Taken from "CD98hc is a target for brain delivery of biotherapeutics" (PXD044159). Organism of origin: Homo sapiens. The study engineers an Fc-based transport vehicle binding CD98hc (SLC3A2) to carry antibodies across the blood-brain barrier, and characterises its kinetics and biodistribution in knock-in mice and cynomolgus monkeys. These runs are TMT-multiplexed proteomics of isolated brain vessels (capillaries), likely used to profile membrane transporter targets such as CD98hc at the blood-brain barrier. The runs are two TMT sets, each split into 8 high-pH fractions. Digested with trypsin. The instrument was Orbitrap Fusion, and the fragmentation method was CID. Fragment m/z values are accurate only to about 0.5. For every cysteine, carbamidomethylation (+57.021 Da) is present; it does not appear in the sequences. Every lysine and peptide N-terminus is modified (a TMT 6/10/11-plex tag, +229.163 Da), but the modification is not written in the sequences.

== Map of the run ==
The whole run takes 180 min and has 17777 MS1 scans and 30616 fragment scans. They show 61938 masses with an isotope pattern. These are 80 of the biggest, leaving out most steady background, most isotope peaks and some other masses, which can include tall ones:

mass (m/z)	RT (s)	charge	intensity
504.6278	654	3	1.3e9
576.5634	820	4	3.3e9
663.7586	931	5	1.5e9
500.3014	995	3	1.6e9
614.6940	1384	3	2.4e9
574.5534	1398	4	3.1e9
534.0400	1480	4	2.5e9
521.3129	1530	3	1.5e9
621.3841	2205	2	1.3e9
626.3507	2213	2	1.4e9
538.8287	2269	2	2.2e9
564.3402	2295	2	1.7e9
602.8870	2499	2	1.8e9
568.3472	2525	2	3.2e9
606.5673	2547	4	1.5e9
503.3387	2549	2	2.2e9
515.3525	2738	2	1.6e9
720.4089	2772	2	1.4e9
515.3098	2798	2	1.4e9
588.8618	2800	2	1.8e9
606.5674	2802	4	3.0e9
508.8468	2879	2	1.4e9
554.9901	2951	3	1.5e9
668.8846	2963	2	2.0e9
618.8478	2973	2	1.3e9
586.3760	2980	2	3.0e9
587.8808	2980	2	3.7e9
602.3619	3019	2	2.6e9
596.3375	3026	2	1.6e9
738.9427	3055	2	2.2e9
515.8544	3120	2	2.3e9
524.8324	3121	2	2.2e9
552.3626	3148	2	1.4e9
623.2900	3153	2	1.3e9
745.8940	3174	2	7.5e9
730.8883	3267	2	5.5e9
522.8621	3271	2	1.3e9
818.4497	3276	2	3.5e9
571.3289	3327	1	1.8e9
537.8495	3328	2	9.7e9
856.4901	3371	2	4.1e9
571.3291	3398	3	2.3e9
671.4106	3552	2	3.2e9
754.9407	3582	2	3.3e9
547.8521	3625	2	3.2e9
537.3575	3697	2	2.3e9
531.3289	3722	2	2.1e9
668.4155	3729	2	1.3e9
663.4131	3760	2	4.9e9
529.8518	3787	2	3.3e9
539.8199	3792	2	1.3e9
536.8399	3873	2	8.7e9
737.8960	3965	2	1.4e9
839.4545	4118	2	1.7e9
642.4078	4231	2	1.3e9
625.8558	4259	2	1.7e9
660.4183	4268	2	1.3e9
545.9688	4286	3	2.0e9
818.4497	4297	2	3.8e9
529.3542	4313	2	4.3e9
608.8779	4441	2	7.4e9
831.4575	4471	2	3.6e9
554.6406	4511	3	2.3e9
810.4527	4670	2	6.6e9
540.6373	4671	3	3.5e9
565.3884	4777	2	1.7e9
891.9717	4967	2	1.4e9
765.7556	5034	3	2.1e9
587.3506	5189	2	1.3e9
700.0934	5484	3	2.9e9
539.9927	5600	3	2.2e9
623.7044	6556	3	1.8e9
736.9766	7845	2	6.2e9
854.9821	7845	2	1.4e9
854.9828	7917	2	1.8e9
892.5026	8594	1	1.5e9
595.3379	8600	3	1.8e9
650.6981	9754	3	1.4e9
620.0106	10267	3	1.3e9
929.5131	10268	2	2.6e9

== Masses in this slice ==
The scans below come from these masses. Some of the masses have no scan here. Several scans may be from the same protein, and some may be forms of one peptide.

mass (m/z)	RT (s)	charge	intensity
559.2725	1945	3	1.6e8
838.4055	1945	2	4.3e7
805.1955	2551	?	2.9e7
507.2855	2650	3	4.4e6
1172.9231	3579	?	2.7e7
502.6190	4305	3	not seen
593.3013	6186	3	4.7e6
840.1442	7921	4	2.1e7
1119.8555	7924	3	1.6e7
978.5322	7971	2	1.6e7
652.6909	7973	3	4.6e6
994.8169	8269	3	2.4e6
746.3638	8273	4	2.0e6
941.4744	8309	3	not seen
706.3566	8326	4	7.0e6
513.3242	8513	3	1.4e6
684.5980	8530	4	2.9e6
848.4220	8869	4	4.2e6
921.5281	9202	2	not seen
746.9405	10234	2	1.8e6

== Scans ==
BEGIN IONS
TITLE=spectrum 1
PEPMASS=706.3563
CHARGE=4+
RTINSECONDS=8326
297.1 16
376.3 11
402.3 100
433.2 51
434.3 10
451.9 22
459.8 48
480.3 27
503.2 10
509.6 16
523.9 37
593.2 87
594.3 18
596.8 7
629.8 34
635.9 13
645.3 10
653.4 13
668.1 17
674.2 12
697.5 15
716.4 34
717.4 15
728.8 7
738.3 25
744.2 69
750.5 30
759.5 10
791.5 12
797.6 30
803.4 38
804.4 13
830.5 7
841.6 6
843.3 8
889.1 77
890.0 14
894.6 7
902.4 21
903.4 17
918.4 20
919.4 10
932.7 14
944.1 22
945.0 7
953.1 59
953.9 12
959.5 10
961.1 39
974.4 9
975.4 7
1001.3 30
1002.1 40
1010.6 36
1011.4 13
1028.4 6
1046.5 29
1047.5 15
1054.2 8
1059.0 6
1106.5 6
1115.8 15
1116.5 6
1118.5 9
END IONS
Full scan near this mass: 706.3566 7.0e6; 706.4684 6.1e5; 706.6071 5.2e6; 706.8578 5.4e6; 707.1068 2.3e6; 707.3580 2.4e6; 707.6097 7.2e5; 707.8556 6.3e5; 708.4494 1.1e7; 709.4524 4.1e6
Ion assignments:
  376.3 y1+ +K
  433.2 y2+ +G
  593.2 y3+ +C
  297.1 y3++
  803.4 y5+ +PI
  402.3 y5++
  918.4 y6+ +D
  459.8 y6++
  653.4 y9++ +CQV
  889.1 y13++
  932.7 y14++ +S
  961.1 y15++ +G
  1054.2 y16++ +W
  645.3 b5+
  716.4 b6+ +A
  902.4 b7+ +W
  959.5 b8+ +G
  1046.5 b9+ +S
  523.9 b9++
  759.5 b13++
  953.1 b16++ +CQV
  1010.6 b17++ +D
  1059.0 b18++ +P
  1115.8 b19++ +I
  1028.4 b9-H2O+
  750.5 b13-H2O++
  830.5 b14-H2O++
  944.1 b16-H2O++
  1001.3 b17-H2O++
  1106.5 b19-H2O++
  434.3 y2+ iso1
  594.3 y3+ iso1
  717.4 b6+ iso1
  804.4 y5+ iso1
  919.4 y6+ iso1
  1047.5 b9+ iso1
Assignment: SSLGAAWGSPCTLCQVDPICGK
Est. probability: 0.99
Other contenders: none
Protein: Fibrillin-1 (FBN1, P35555)

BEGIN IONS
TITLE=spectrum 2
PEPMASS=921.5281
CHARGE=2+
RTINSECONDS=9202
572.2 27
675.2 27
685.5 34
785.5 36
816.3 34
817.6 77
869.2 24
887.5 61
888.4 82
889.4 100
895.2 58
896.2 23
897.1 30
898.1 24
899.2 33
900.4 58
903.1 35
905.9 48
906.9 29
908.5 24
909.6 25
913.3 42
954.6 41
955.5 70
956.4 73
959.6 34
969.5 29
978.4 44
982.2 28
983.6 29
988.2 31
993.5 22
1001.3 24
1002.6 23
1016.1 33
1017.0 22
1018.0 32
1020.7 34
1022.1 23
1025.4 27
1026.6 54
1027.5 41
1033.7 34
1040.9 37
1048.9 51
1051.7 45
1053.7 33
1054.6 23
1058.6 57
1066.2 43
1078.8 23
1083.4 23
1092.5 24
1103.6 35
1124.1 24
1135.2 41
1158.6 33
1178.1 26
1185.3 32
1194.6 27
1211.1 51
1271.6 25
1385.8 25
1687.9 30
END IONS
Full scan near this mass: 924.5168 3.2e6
Ion assignments: none
Assignment: unknown

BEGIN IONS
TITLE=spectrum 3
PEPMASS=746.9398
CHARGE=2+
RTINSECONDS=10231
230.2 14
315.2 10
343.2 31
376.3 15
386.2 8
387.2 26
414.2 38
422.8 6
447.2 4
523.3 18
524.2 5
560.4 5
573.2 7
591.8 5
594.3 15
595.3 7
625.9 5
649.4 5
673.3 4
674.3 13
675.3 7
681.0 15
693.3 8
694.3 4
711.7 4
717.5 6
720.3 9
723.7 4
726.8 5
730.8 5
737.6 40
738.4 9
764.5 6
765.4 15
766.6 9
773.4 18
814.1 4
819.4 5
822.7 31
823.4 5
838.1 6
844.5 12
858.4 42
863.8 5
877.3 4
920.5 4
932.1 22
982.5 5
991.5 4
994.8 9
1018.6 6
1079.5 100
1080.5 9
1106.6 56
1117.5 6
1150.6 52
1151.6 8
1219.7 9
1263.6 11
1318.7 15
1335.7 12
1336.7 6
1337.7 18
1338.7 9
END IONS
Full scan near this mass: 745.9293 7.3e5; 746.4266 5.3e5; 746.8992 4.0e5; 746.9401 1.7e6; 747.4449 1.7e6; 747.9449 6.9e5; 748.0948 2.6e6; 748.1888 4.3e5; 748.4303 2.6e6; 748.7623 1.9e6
Ion assignments:
  387.2 y3+ +IVR
  649.4 y5+ +FD
  819.4 y7+ +AV
  982.5 y8+ +Y
  1079.5 y9+ +P
  1150.6 y10+ +A
  343.2 b1+ +L
  414.2 b2+ +A
  674.3 b4+ +PY
  844.5 b6+ +AV
  991.5 b7+ +F
  1106.6 b8+ +D
  1219.7 b9+ +I
  1318.7 b10+ +V
  315.2 a1+
  386.2 a2+
  717.5 a5+
  737.6 precursor-H2O++
  675.3 b4+ iso1
  1080.5 y9+ iso1
  1151.6 y10+ iso1
Assignment: LAPYAVFDIVR
Est. probability: 0.95
Other contenders: none
Protein: Erlin-1 (ERLIN1, O75477)

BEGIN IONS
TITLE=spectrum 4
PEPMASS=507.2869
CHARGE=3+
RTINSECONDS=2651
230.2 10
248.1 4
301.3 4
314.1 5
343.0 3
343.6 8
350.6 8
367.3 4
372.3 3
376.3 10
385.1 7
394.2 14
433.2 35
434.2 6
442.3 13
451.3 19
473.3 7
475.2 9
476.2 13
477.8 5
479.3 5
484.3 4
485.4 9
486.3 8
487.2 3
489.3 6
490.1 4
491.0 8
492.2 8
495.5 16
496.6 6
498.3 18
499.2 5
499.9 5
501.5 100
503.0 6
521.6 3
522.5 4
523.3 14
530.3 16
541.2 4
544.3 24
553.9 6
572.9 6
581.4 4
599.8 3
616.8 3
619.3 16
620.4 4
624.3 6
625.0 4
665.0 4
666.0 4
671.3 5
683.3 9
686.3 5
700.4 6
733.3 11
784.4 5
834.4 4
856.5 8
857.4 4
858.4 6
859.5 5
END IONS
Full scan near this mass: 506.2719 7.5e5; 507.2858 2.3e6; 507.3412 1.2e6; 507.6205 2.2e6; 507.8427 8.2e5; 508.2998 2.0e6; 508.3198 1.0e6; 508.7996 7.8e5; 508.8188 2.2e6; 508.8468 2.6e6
Ion assignments:
  376.3 y1+ +K
  433.2 y2+ +G
  619.3 y3+ +W
  733.3 y4+ +N
  367.3 y4++
  834.4 y5+ +T
  523.3 b3+ +GVH
  686.3 b4+ +Y
  343.6 b4++
  394.2 b5++ +T
  451.3 b6++ +N
  544.3 b7++ +W
  572.9 b8++ +G
  442.3 b6-H2O++
  501.5 precursor-H2O+++
  434.2 y2+ iso1
  620.4 y3+ iso1
Assignment: GVHYTNWGK
Est. probability: 0.99
Other contenders: none
Protein: Macrophage mannose receptor 1 (MRC1, P22897)

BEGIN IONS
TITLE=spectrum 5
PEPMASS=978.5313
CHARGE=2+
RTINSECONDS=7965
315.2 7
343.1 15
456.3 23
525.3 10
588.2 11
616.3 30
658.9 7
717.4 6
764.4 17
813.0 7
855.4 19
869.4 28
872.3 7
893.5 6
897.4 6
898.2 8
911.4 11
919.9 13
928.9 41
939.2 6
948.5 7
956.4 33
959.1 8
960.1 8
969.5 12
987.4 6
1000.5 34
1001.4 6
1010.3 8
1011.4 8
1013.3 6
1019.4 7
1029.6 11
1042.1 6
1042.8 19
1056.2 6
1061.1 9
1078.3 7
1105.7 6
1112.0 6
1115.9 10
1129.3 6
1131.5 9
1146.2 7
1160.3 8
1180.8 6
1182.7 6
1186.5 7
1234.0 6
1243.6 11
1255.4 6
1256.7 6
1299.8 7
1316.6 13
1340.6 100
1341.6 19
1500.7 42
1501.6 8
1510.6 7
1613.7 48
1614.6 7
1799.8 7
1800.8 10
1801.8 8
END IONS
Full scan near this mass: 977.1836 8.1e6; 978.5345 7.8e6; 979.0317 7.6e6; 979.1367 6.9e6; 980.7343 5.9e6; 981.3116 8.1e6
Ion assignments:
  1000.5 y9+
  1186.5 y11+ +GE
  1243.6 y12+ +G
  1340.6 y13+ +P
  1500.7 y14+ +C
  1613.7 y15+ +L
  343.1 b1+ +I
  456.3 b2+ +L
  616.3 b3+ +C
  956.4 b7+
  1316.6 b10+ +GFR
  764.4 b12++ +PN
  813.0 b13++ +P
  869.4 b14++ +I
  919.9 b15++ +T
  525.3 y5-H2O+
  1510.6 b12-NH3+
  315.2 a1+
  588.2 a3+
  969.5 precursor-H2O++
  1001.4 y9+ iso1
  1341.6 y13+ iso1
  1501.6 y14+ iso1
  1614.6 y15+ iso1
Assignment: ILCPGGEGFRPNPITV
Est. probability: 0.99
Other contenders: none
Protein: Fibrillin-1 (FBN1, P35555)

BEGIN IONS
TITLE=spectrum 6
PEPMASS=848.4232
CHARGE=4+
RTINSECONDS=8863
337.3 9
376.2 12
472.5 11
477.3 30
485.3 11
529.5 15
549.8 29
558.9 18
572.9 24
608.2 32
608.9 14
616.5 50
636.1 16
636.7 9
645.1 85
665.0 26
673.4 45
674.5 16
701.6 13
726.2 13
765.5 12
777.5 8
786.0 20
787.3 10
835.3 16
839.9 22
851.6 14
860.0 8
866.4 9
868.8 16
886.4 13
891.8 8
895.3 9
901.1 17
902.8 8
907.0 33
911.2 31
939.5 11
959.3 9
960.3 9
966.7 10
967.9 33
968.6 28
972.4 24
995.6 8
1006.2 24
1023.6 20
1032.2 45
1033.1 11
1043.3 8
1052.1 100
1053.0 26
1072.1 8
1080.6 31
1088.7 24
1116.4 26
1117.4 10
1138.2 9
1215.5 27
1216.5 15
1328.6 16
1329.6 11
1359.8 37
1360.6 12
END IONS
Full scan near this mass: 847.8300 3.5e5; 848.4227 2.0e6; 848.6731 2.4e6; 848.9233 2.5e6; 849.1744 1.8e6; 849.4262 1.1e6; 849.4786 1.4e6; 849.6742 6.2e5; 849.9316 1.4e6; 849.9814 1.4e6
Ion assignments:
  376.2 y1+ +K
  477.3 y2+ +T
  673.4 y4+ +PV
  337.3 y4++
  787.3 y5+ +N
  472.5 y6++ +R
  529.5 y7++ +N
  572.9 y8++ +S
  616.5 y9++ +S
  645.1 y10++ +G
  701.6 y11++ +I
  765.5 y12++ +Q
  911.2 y14++ +MC
  967.9 y15++ +N
  1032.2 y16++ +Q
  1088.7 y17++ +L
  726.2 y17+++
  1138.2 y18++ +V
  886.4 b5+
  1116.4 b7+ +TE
  1215.5 b8+ +V
  1328.6 b9+ +L
  851.6 b12++ +QNM
  995.6 b14++ +CQ
  1052.1 b15++ +I
  1080.6 b16++ +G
  1359.8 b21++
  902.8 y14-NH3++
  674.5 y4+ iso1
  1117.4 b7+ iso1
  1216.5 b8+ iso1
  1329.6 b9+ iso1
Assignment: EGYCFTEVLQNMCQIGSSNRNPVTK
Est. probability: 0.99
Other contenders: none
Protein: Fibrillin-1 (FBN1, P35555)

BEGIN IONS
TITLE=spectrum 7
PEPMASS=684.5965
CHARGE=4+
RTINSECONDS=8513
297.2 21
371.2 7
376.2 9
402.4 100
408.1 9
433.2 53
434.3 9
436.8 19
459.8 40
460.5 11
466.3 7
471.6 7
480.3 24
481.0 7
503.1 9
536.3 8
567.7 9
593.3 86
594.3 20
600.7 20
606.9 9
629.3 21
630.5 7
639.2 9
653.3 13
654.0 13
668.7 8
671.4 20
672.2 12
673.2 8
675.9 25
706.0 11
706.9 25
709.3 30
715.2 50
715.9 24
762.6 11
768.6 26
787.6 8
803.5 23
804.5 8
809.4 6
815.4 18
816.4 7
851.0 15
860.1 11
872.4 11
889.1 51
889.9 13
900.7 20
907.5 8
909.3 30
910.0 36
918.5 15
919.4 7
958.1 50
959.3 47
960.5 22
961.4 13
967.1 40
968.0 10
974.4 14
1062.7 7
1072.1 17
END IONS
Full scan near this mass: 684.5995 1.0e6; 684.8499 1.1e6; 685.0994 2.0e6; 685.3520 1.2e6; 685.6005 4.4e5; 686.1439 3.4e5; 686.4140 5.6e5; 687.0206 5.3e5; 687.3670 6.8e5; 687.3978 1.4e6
Compared with scan 1, the neutral mass is about 87.04 Da lighter. Shared peaks include that scan's y2+, y3+, y3++, y5+, y6+, y6++, y9++ and y13++. Moved by the same mass, divided by the ion's charge: that scan's b6+ to 629.3 (b5+ here), b7+ to 815.4 (b6+ here), b8+ to 872.4 (b7+ here), b13++ to 715.9 (b12++ here), b16++ to 909.3 (b15++ here).
Ion assignments:
  376.2 y1+ +K
  433.2 y2+ +G
  593.3 y3+ +C
  297.2 y3++
  803.5 y5+ +PI
  918.5 y6+ +D
  459.8 y6++
  653.3 y9++ +CQV
  889.1 y13++
  629.3 b5+
  815.4 b6+ +W
  872.4 b7+ +G
  715.9 b12++
  860.1 b14++ +CQ
  909.3 b15++ +V
  967.1 b16++ +D
  1072.1 b18++ +PI
  706.9 b12-H2O++
  851.0 b14-H2O++
  958.1 b16-H2O++
  402.4 y5++ or a2+
  434.3 y2+ iso1
  594.3 y3+ iso1
  630.5 b5+ iso1
  804.5 y5+ iso1
  816.4 b6+ iso1
  919.4 y6+ iso1
Assignment: SLGAAWGSPCTLCQVDPICGK
Est. probability: 0.99
Other contenders: none
Protein: Fibrillin-1 (FBN1, P35555)

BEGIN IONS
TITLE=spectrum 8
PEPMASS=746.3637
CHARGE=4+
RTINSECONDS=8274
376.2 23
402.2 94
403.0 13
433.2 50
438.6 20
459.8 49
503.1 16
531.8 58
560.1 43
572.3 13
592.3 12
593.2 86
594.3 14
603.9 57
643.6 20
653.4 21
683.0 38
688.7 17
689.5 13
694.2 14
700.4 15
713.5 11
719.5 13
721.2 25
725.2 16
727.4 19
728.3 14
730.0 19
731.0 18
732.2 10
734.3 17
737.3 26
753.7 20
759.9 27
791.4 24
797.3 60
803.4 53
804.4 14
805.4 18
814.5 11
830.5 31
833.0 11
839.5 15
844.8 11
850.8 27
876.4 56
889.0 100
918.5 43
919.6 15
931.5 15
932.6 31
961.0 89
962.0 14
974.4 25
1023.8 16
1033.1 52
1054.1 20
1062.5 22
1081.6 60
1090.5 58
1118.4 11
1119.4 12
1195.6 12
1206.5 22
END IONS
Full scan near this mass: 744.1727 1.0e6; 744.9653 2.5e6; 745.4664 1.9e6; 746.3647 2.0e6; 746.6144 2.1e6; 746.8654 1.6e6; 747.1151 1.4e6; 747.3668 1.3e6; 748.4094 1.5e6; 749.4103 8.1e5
Relative to scan 1, the neutral mass is about 160.03 Da heavier. Shared peaks include scan 1's y5++, y6+, y6++, y9++, y13++, y14++, y15++ and y16++. Moved by the same mass: that scan's b5+ to 805.4 (b6+ here), b6+ to 876.4 (b7+ here), b7+ to 1062.5 (b8+ here), b8+ to 1119.4 (b9+ here), b9+ to 1206.5 (b10+ here).
Ion assignments:
  376.2 y1+ +K
  433.2 y2+ +G
  593.2 y3+ +C
  803.4 y5+ +PI
  402.2 y5++
  918.5 y6+ +D
  459.8 y6++
  653.4 y9++ +CQV
  889.0 y13++
  932.6 y14++ +S
  961.0 y15++ +G
  1054.1 y16++ +W
  734.3 b5+
  805.4 b6+ +A
  876.4 b7+ +A
  1062.5 b8+ +W
  1119.4 b9+ +G
  1206.5 b10+ +S
  839.5 b14++
  1033.1 b17++ +CQV
  1090.5 b18++ +D
  1195.6 b20++ +PI
  830.5 b14-H2O++
  974.4 b16-H2O++
  1081.6 b18-H2O++
  594.3 y3+ iso1
  804.4 y5+ iso1
Assignment: CSSLGAAWGSPCTLCQVDPICGK
Est. probability: 0.99
Other contenders: none
Protein: Fibrillin-1 (FBN1, P35555)

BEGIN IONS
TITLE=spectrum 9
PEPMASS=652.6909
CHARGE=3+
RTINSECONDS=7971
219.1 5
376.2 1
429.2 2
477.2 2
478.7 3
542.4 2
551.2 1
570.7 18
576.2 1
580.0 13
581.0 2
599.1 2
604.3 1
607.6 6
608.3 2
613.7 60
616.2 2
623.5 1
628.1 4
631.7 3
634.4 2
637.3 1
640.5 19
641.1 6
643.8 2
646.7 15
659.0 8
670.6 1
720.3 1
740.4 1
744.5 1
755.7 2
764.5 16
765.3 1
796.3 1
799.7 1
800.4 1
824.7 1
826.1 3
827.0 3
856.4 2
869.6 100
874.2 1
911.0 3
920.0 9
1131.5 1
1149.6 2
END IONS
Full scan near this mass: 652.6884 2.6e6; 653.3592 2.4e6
The same neutral mass as scan 5, in a different charge state and at about the same time. The peaks in common include that scan's b12++, b14++ and b15++.
Ion assignments:
  219.1 y2+ +TV
  640.5 y6+
  478.7 b7++
  659.0 b10++ +GFR
  764.5 b12++ +PN
  869.6 b14++ +PI
  920.0 b15++ +T
  911.0 b15-H2O++
  646.7 precursor-H2O+++
Assignment: ILCPGGEGFRPNPITV
Est. probability: 0.90
Other contenders: none
Protein: Fibrillin-1 (FBN1, P35555)

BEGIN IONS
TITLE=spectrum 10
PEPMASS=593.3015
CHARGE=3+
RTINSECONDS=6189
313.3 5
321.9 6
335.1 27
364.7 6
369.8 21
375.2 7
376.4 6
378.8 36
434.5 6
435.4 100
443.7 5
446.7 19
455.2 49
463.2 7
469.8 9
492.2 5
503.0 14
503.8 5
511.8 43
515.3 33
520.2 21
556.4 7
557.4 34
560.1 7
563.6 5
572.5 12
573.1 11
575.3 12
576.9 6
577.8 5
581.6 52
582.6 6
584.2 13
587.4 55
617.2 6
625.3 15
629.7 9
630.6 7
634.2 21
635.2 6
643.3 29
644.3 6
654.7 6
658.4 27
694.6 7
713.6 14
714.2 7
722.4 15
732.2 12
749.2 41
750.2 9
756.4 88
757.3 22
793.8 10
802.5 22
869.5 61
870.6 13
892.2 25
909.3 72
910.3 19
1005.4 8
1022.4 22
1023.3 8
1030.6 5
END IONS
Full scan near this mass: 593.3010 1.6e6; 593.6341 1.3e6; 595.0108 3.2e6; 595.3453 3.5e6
Ion assignments:
  335.1 y2+ +CR
  463.2 y3+ +Q
  520.2 y4+ +G
  634.2 y5+ +N
  749.2 y6+ +D
  375.2 y6++
  909.3 y7+ +C
  455.2 y7++
  1022.4 y8+ +L
  511.8 y8++
  556.4 b3+ +VLN
  643.3 b4+ +S
  756.4 b5+ +L
  869.5 b6+ +L
  435.4 b6++
  515.3 b7++ +C
  629.7 b9++ +DN
  658.4 b10++ +G
  722.4 b11++ +Q
  802.5 b12++ +C
  617.2 y5-NH3+
  732.2 y6-NH3+
  1005.4 y8-NH3+
  625.3 b4-H2O+
  713.6 b11-H2O++
  587.4 precursor-H2O+++
  635.2 y5+ iso1
  644.3 b4+ iso1
  750.2 y6+ iso1
  757.3 b5+ iso1
  870.6 b6+ iso1
  910.3 y7+ iso1
  1023.3 y8+ iso1
Assignment: VLNSLLCDNGQCR
Est. probability: 0.99
Other contenders: none
Protein: Fibrillin-1 (FBN1, P35555)

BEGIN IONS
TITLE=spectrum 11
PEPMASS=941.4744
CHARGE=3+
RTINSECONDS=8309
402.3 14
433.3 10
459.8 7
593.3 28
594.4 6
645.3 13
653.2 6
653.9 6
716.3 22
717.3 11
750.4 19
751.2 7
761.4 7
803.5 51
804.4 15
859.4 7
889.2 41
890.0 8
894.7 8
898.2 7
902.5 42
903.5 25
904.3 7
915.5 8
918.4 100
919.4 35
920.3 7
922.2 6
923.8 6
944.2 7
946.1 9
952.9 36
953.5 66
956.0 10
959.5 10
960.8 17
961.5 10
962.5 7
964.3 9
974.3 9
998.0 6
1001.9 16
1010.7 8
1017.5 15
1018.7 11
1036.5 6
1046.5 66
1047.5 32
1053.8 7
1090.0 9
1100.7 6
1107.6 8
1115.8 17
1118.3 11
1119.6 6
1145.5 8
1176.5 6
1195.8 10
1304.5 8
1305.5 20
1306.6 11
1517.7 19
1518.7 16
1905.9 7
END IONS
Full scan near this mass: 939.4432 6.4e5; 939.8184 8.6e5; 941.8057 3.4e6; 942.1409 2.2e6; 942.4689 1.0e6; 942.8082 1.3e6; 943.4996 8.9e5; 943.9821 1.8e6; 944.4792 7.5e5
The same neutral mass as scan 1, at another charge and at about the same time. The peaks in common include that scan's y3+, y5+, y5++, y6+, y6++, y9++, y13++ and y15++.
Ion assignments:
  433.3 y2+ +GK
  593.3 y3+ +C
  803.5 y5+ +PI
  402.3 y5++
  918.4 y6+ +D
  459.8 y6++
  1017.5 y7+ +V
  1145.5 y8+ +Q
  1305.5 y9+ +C
  653.2 y9++
  889.2 y13++
  960.8 y15++ +GS
  645.3 b5+
  716.3 b6+ +A
  902.5 b7+ +W
  959.5 b8+ +G
  1046.5 b9+ +S
  1517.7 b13+
  952.9 b16++ +CQV
  1010.7 b17++ +D
  1195.8 b20++ +PIC
  750.4 b13-H2O++
  1001.9 b17-H2O++ or b17-NH3++
  594.4 y3+ iso1
  717.3 b6+ iso1
  804.4 y5+ iso1
  919.4 y6+ iso1
  1047.5 b9+ iso1
  1306.6 y9+ iso1
  1518.7 b13+ iso1
Assignment: SSLGAAWGSPCTLCQVDPICGK
Est. probability: 0.99
Other contenders: none
Protein: Fibrillin-1 (FBN1, P35555)

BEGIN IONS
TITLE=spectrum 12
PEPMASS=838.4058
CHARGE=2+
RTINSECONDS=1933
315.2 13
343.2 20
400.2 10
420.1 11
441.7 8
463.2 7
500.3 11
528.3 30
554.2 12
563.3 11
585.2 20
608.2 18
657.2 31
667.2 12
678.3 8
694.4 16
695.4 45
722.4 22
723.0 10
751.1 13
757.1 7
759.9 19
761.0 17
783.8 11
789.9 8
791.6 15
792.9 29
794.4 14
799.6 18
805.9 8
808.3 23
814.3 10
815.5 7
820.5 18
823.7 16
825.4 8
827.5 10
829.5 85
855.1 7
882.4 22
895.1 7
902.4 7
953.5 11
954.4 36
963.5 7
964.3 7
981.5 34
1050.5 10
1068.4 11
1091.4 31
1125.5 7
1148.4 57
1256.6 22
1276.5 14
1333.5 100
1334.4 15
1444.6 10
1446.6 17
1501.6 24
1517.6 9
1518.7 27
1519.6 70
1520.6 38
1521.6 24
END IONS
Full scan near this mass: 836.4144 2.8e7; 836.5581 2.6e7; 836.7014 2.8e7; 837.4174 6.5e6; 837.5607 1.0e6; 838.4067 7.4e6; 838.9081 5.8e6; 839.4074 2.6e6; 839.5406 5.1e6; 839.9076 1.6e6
Ion assignments:
  420.1 y4+
  608.2 y6+ +GM
  695.4 y7+ +S
  794.4 y8+ +V
  954.4 y9+ +C
  1091.4 y10+ +H
  1148.4 y11+ +G
  1276.5 y12+ +Q
  1333.5 y13+ +G
  667.2 y13++
  343.2 b1+ +I
  400.2 b2+ +G
  528.3 b3+ +Q
  585.2 b4+ +G
  722.4 b5+ +H
  882.4 b6+ +C
  981.5 b7+ +V
  1068.4 b8+ +S
  1125.5 b9+ +G
  563.3 b9++
  1256.6 b10+ +M
  657.2 b11++ +G
  1444.6 b12+ +M
  723.0 b12++
  1501.6 b13+ +G
  678.3 y7-NH3+
  963.5 b7-H2O+
  1050.5 b8-H2O+
  315.2 a1+
  500.3 a3+
  694.4 a5+
  953.5 a7+
  829.5 precursor-H2O++
  1334.4 y13+ iso1
Assignment: IGQGHCVSGMGMGR
Est. probability: 0.99
Other contenders: none
Protein: Fibrillin-1 (FBN1, P35555)

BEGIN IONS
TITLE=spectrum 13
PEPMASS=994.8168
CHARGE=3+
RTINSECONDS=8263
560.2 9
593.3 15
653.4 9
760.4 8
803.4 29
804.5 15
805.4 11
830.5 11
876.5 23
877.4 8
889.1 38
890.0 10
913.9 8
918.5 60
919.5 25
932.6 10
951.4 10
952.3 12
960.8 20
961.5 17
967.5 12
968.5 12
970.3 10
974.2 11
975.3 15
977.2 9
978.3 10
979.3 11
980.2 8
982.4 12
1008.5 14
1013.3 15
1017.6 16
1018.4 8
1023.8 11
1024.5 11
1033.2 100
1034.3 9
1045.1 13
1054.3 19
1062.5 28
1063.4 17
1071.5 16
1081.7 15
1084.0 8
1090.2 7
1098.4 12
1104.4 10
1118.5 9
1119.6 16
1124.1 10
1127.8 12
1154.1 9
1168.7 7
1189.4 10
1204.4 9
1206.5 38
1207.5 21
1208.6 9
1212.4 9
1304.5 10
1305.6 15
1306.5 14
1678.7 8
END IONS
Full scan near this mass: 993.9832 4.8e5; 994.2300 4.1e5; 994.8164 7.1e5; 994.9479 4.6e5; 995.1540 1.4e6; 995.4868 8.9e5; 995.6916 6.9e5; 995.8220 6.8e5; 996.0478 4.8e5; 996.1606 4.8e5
The same neutral mass as scan 8, in a different charge state and at about the same time. The peaks in common include that scan's y3+, y5+, y6+, y9++, y13++, y14++, y15++ and y16++.
Ion assignments:
  593.3 y3+ +CGK
  803.4 y5+ +PI
  918.5 y6+ +D
  1017.6 y7+ +V
  1305.6 y9+ +CQ
  653.4 y9++
  760.4 y11++ +TL
  889.1 y13++ +PC
  932.6 y14++ +S
  960.8 y15++ +G
  1054.3 y16++ +W
  876.5 b7+
  1062.5 b8+ +W
  1119.6 b9+ +G
  1206.5 b10+ +S
  1033.2 b17++
  1304.5 b22++
  830.5 b14-H2O++
  804.5 y5+ iso1
  877.4 b7+ iso1
  1018.4 y7+ iso1
  1063.4 b8+ iso1
  1207.5 b10+ iso1
  1306.5 y9+ iso1
Assignment: CSSLGAAWGSPCTLCQVDPICGK
Est. probability: 0.99
Other contenders: none
Protein: Fibrillin-1 (FBN1, P35555)

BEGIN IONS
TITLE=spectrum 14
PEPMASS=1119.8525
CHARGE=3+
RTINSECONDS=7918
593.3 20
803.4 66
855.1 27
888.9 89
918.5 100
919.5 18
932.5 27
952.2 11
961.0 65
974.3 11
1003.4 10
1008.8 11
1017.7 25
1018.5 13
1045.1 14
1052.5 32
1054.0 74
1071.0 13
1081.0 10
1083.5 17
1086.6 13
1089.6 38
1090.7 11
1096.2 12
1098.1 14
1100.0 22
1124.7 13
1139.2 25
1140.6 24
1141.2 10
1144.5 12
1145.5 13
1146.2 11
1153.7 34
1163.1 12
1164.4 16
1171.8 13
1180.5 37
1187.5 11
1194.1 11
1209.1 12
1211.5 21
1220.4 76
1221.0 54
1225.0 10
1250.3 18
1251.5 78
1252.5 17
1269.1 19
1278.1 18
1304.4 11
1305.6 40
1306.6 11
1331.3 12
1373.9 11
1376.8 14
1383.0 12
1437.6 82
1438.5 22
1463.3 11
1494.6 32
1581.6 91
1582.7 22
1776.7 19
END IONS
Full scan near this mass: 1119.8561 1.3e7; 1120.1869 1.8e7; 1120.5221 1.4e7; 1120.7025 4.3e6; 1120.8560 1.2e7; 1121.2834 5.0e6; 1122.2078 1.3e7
Compared with scan 13, this peptide measures about 375.11 Da heavier. The peaks in common include that scan's y3+, y5+, y6+, y9+, y13++, y14++, y15++ and y16++. Shifted by that mass, divided by the ion's charge: that scan's b7+ to 1251.5 (b10+ here), b8+ to 1437.6 (b11+ here), b9+ to 1494.6 (b12+ here), b10+ to 1581.6 (b13+ here), b17++ to 1220.4 (b20++ here).
Ion assignments:
  593.3 y3+ +CGK
  803.4 y5+ +PI
  918.5 y6+ +D
  1305.6 y9+ +CQV
  1776.7 y13+
  888.9 y13++
  932.5 y14++ +S
  961.0 y15++ +G
  1054.0 y16++ +W
  1089.6 y17++ +A
  1153.7 y19++ +GA
  1052.5 b7+
  1180.5 b9+ +GA
  1251.5 b10+ +A
  1437.6 b11+ +W
  1494.6 b12+ +G
  1581.6 b13+ +S
  1220.4 b20++
  1278.1 b21++ +D
  1383.0 b23++ +PI
  1463.3 b24++ +C
  1045.1 y16-H2O++
  1144.5 y19-H2O++
  1098.1 b18-H2O++
  1211.5 b20-H2O++
  1269.1 b21-H2O++
  919.5 y6+ iso1
  1252.5 b10+ iso1
  1306.6 y9+ iso1
  1438.5 b11+ iso1
  1582.7 b13+ iso1
Assignment: SQCCSSLGAAWGSPCTLCQVDPICGK
Est. probability: 0.99
Other contenders: none
Protein: Fibrillin-1 (FBN1, P35555)

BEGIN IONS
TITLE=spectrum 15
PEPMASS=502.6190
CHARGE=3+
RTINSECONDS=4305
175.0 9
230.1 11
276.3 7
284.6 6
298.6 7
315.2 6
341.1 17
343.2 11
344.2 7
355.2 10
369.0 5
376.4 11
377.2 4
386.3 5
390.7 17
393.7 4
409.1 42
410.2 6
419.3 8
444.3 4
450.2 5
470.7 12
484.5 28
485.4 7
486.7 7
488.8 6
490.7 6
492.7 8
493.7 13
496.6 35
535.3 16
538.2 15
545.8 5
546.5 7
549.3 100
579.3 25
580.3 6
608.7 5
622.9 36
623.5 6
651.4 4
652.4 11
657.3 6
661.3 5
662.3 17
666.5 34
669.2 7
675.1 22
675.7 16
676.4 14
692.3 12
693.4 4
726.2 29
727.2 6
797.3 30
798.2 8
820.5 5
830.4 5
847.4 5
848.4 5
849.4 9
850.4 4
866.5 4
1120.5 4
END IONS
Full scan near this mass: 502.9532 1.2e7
Ion assignments:
  175.0 y1+ +R
  409.1 y3+ +FS
  538.2 y4+ +E
  669.2 y5+ +M
  726.2 y6+ +G
  797.3 y7+ +A
  1120.5 y10+ +PII
  386.3 b1+ +R
  419.3 b6++
  549.3 b8++ +ME
  622.9 b9++ +F
  666.5 b10++ +S
  579.3 b3-NH3+
  692.3 b4-NH3+
  820.5 b6-NH3+
  355.2 b4++ or y6-NH3++
  496.6 precursor-H2O+++
  410.2 y3+ iso1
  580.3 b3-NH3+ iso1
  693.4 b4-NH3+ iso1
  727.2 y6+ iso1
  798.2 y7+ iso1
Assignment: RPIIAGMEFSR
Est. probability: 0.99
Other contenders: none
Protein: Sphingosine 1-phosphate receptor 1 (S1PR1, P21453)

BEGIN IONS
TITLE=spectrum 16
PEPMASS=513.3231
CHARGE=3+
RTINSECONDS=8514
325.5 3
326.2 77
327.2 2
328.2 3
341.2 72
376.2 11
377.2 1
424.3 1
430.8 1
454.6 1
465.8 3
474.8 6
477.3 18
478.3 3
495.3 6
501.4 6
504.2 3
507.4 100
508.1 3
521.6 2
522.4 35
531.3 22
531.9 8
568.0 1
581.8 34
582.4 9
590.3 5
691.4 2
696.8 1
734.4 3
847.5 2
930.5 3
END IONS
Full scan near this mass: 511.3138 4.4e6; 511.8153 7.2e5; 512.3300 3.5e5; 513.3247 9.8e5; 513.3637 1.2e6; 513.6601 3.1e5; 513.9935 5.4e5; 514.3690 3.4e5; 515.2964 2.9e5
Ion assignments:
  376.2 y1+ +K
  477.3 y2+ +T
  691.4 y4+ +TL
  734.4 b4+
  847.5 b5+ +L
  474.8 b6++ +T
  531.3 b7++ +L
  581.8 b8++ +T
  504.2 b2-H2O+
  930.5 b6-H2O+
  465.8 b6-H2O++
  522.4 b7-H2O++ or b2+
  507.4 precursor-H2O+++
  377.2 y1+ iso1
  478.3 y2+ iso1
Assignment: EYLVLTLTK
Est. probability: 0.99
Other contenders: none
Protein: Isoform alpha of Phosphatidylinositol 3,4,5-trisphosphate 3-phosphatase and dual-specificity protein phosphatase PTEN (PTEN, P60484-2) (or a close relative)

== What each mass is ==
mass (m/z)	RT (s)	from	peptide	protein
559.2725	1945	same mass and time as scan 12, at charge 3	IGQGHCVSGMGMGR	FBN1
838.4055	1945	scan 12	IGQGHCVSGMGMGR	FBN1
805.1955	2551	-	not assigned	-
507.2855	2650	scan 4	GVHYTNWGK	MRC1
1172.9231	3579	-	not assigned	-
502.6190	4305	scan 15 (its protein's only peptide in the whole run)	RPIIAGMEFSR	S1PR1 (rests on one peptide)
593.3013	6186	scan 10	VLNSLLCDNGQCR	FBN1
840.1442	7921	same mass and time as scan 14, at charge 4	SQCCSSLGAAWGSPCTLCQVDPICGK	FBN1
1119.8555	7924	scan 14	SQCCSSLGAAWGSPCTLCQVDPICGK	FBN1
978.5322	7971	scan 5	ILCPGGEGFRPNPITV	FBN1
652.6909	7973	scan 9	ILCPGGEGFRPNPITV	FBN1
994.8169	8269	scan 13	CSSLGAAWGSPCTLCQVDPICGK	FBN1
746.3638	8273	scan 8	CSSLGAAWGSPCTLCQVDPICGK	FBN1
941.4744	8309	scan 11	SSLGAAWGSPCTLCQVDPICGK	FBN1
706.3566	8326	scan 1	SSLGAAWGSPCTLCQVDPICGK	FBN1
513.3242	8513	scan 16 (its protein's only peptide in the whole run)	EYLVLTLTK	PTEN (or a close relative) (rests on one peptide)
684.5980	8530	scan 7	SLGAAWGSPCTLCQVDPICGK	FBN1
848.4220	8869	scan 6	EGYCFTEVLQNMCQIGSSNRNPVTK	FBN1
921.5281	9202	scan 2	not assigned	-
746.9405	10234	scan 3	LAPYAVFDIVR	ERLIN1

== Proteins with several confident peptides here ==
- Scans 1, 5, 6, 7, 8, 9, 10, 11, 12, 13 and 14: 8 peptides of Fibrillin-1 (FBN1, P35555). These scans cover residues 770-782, 873-898, 1587-1602, 2336-2360 and 2681-2694 of its 2871 residues.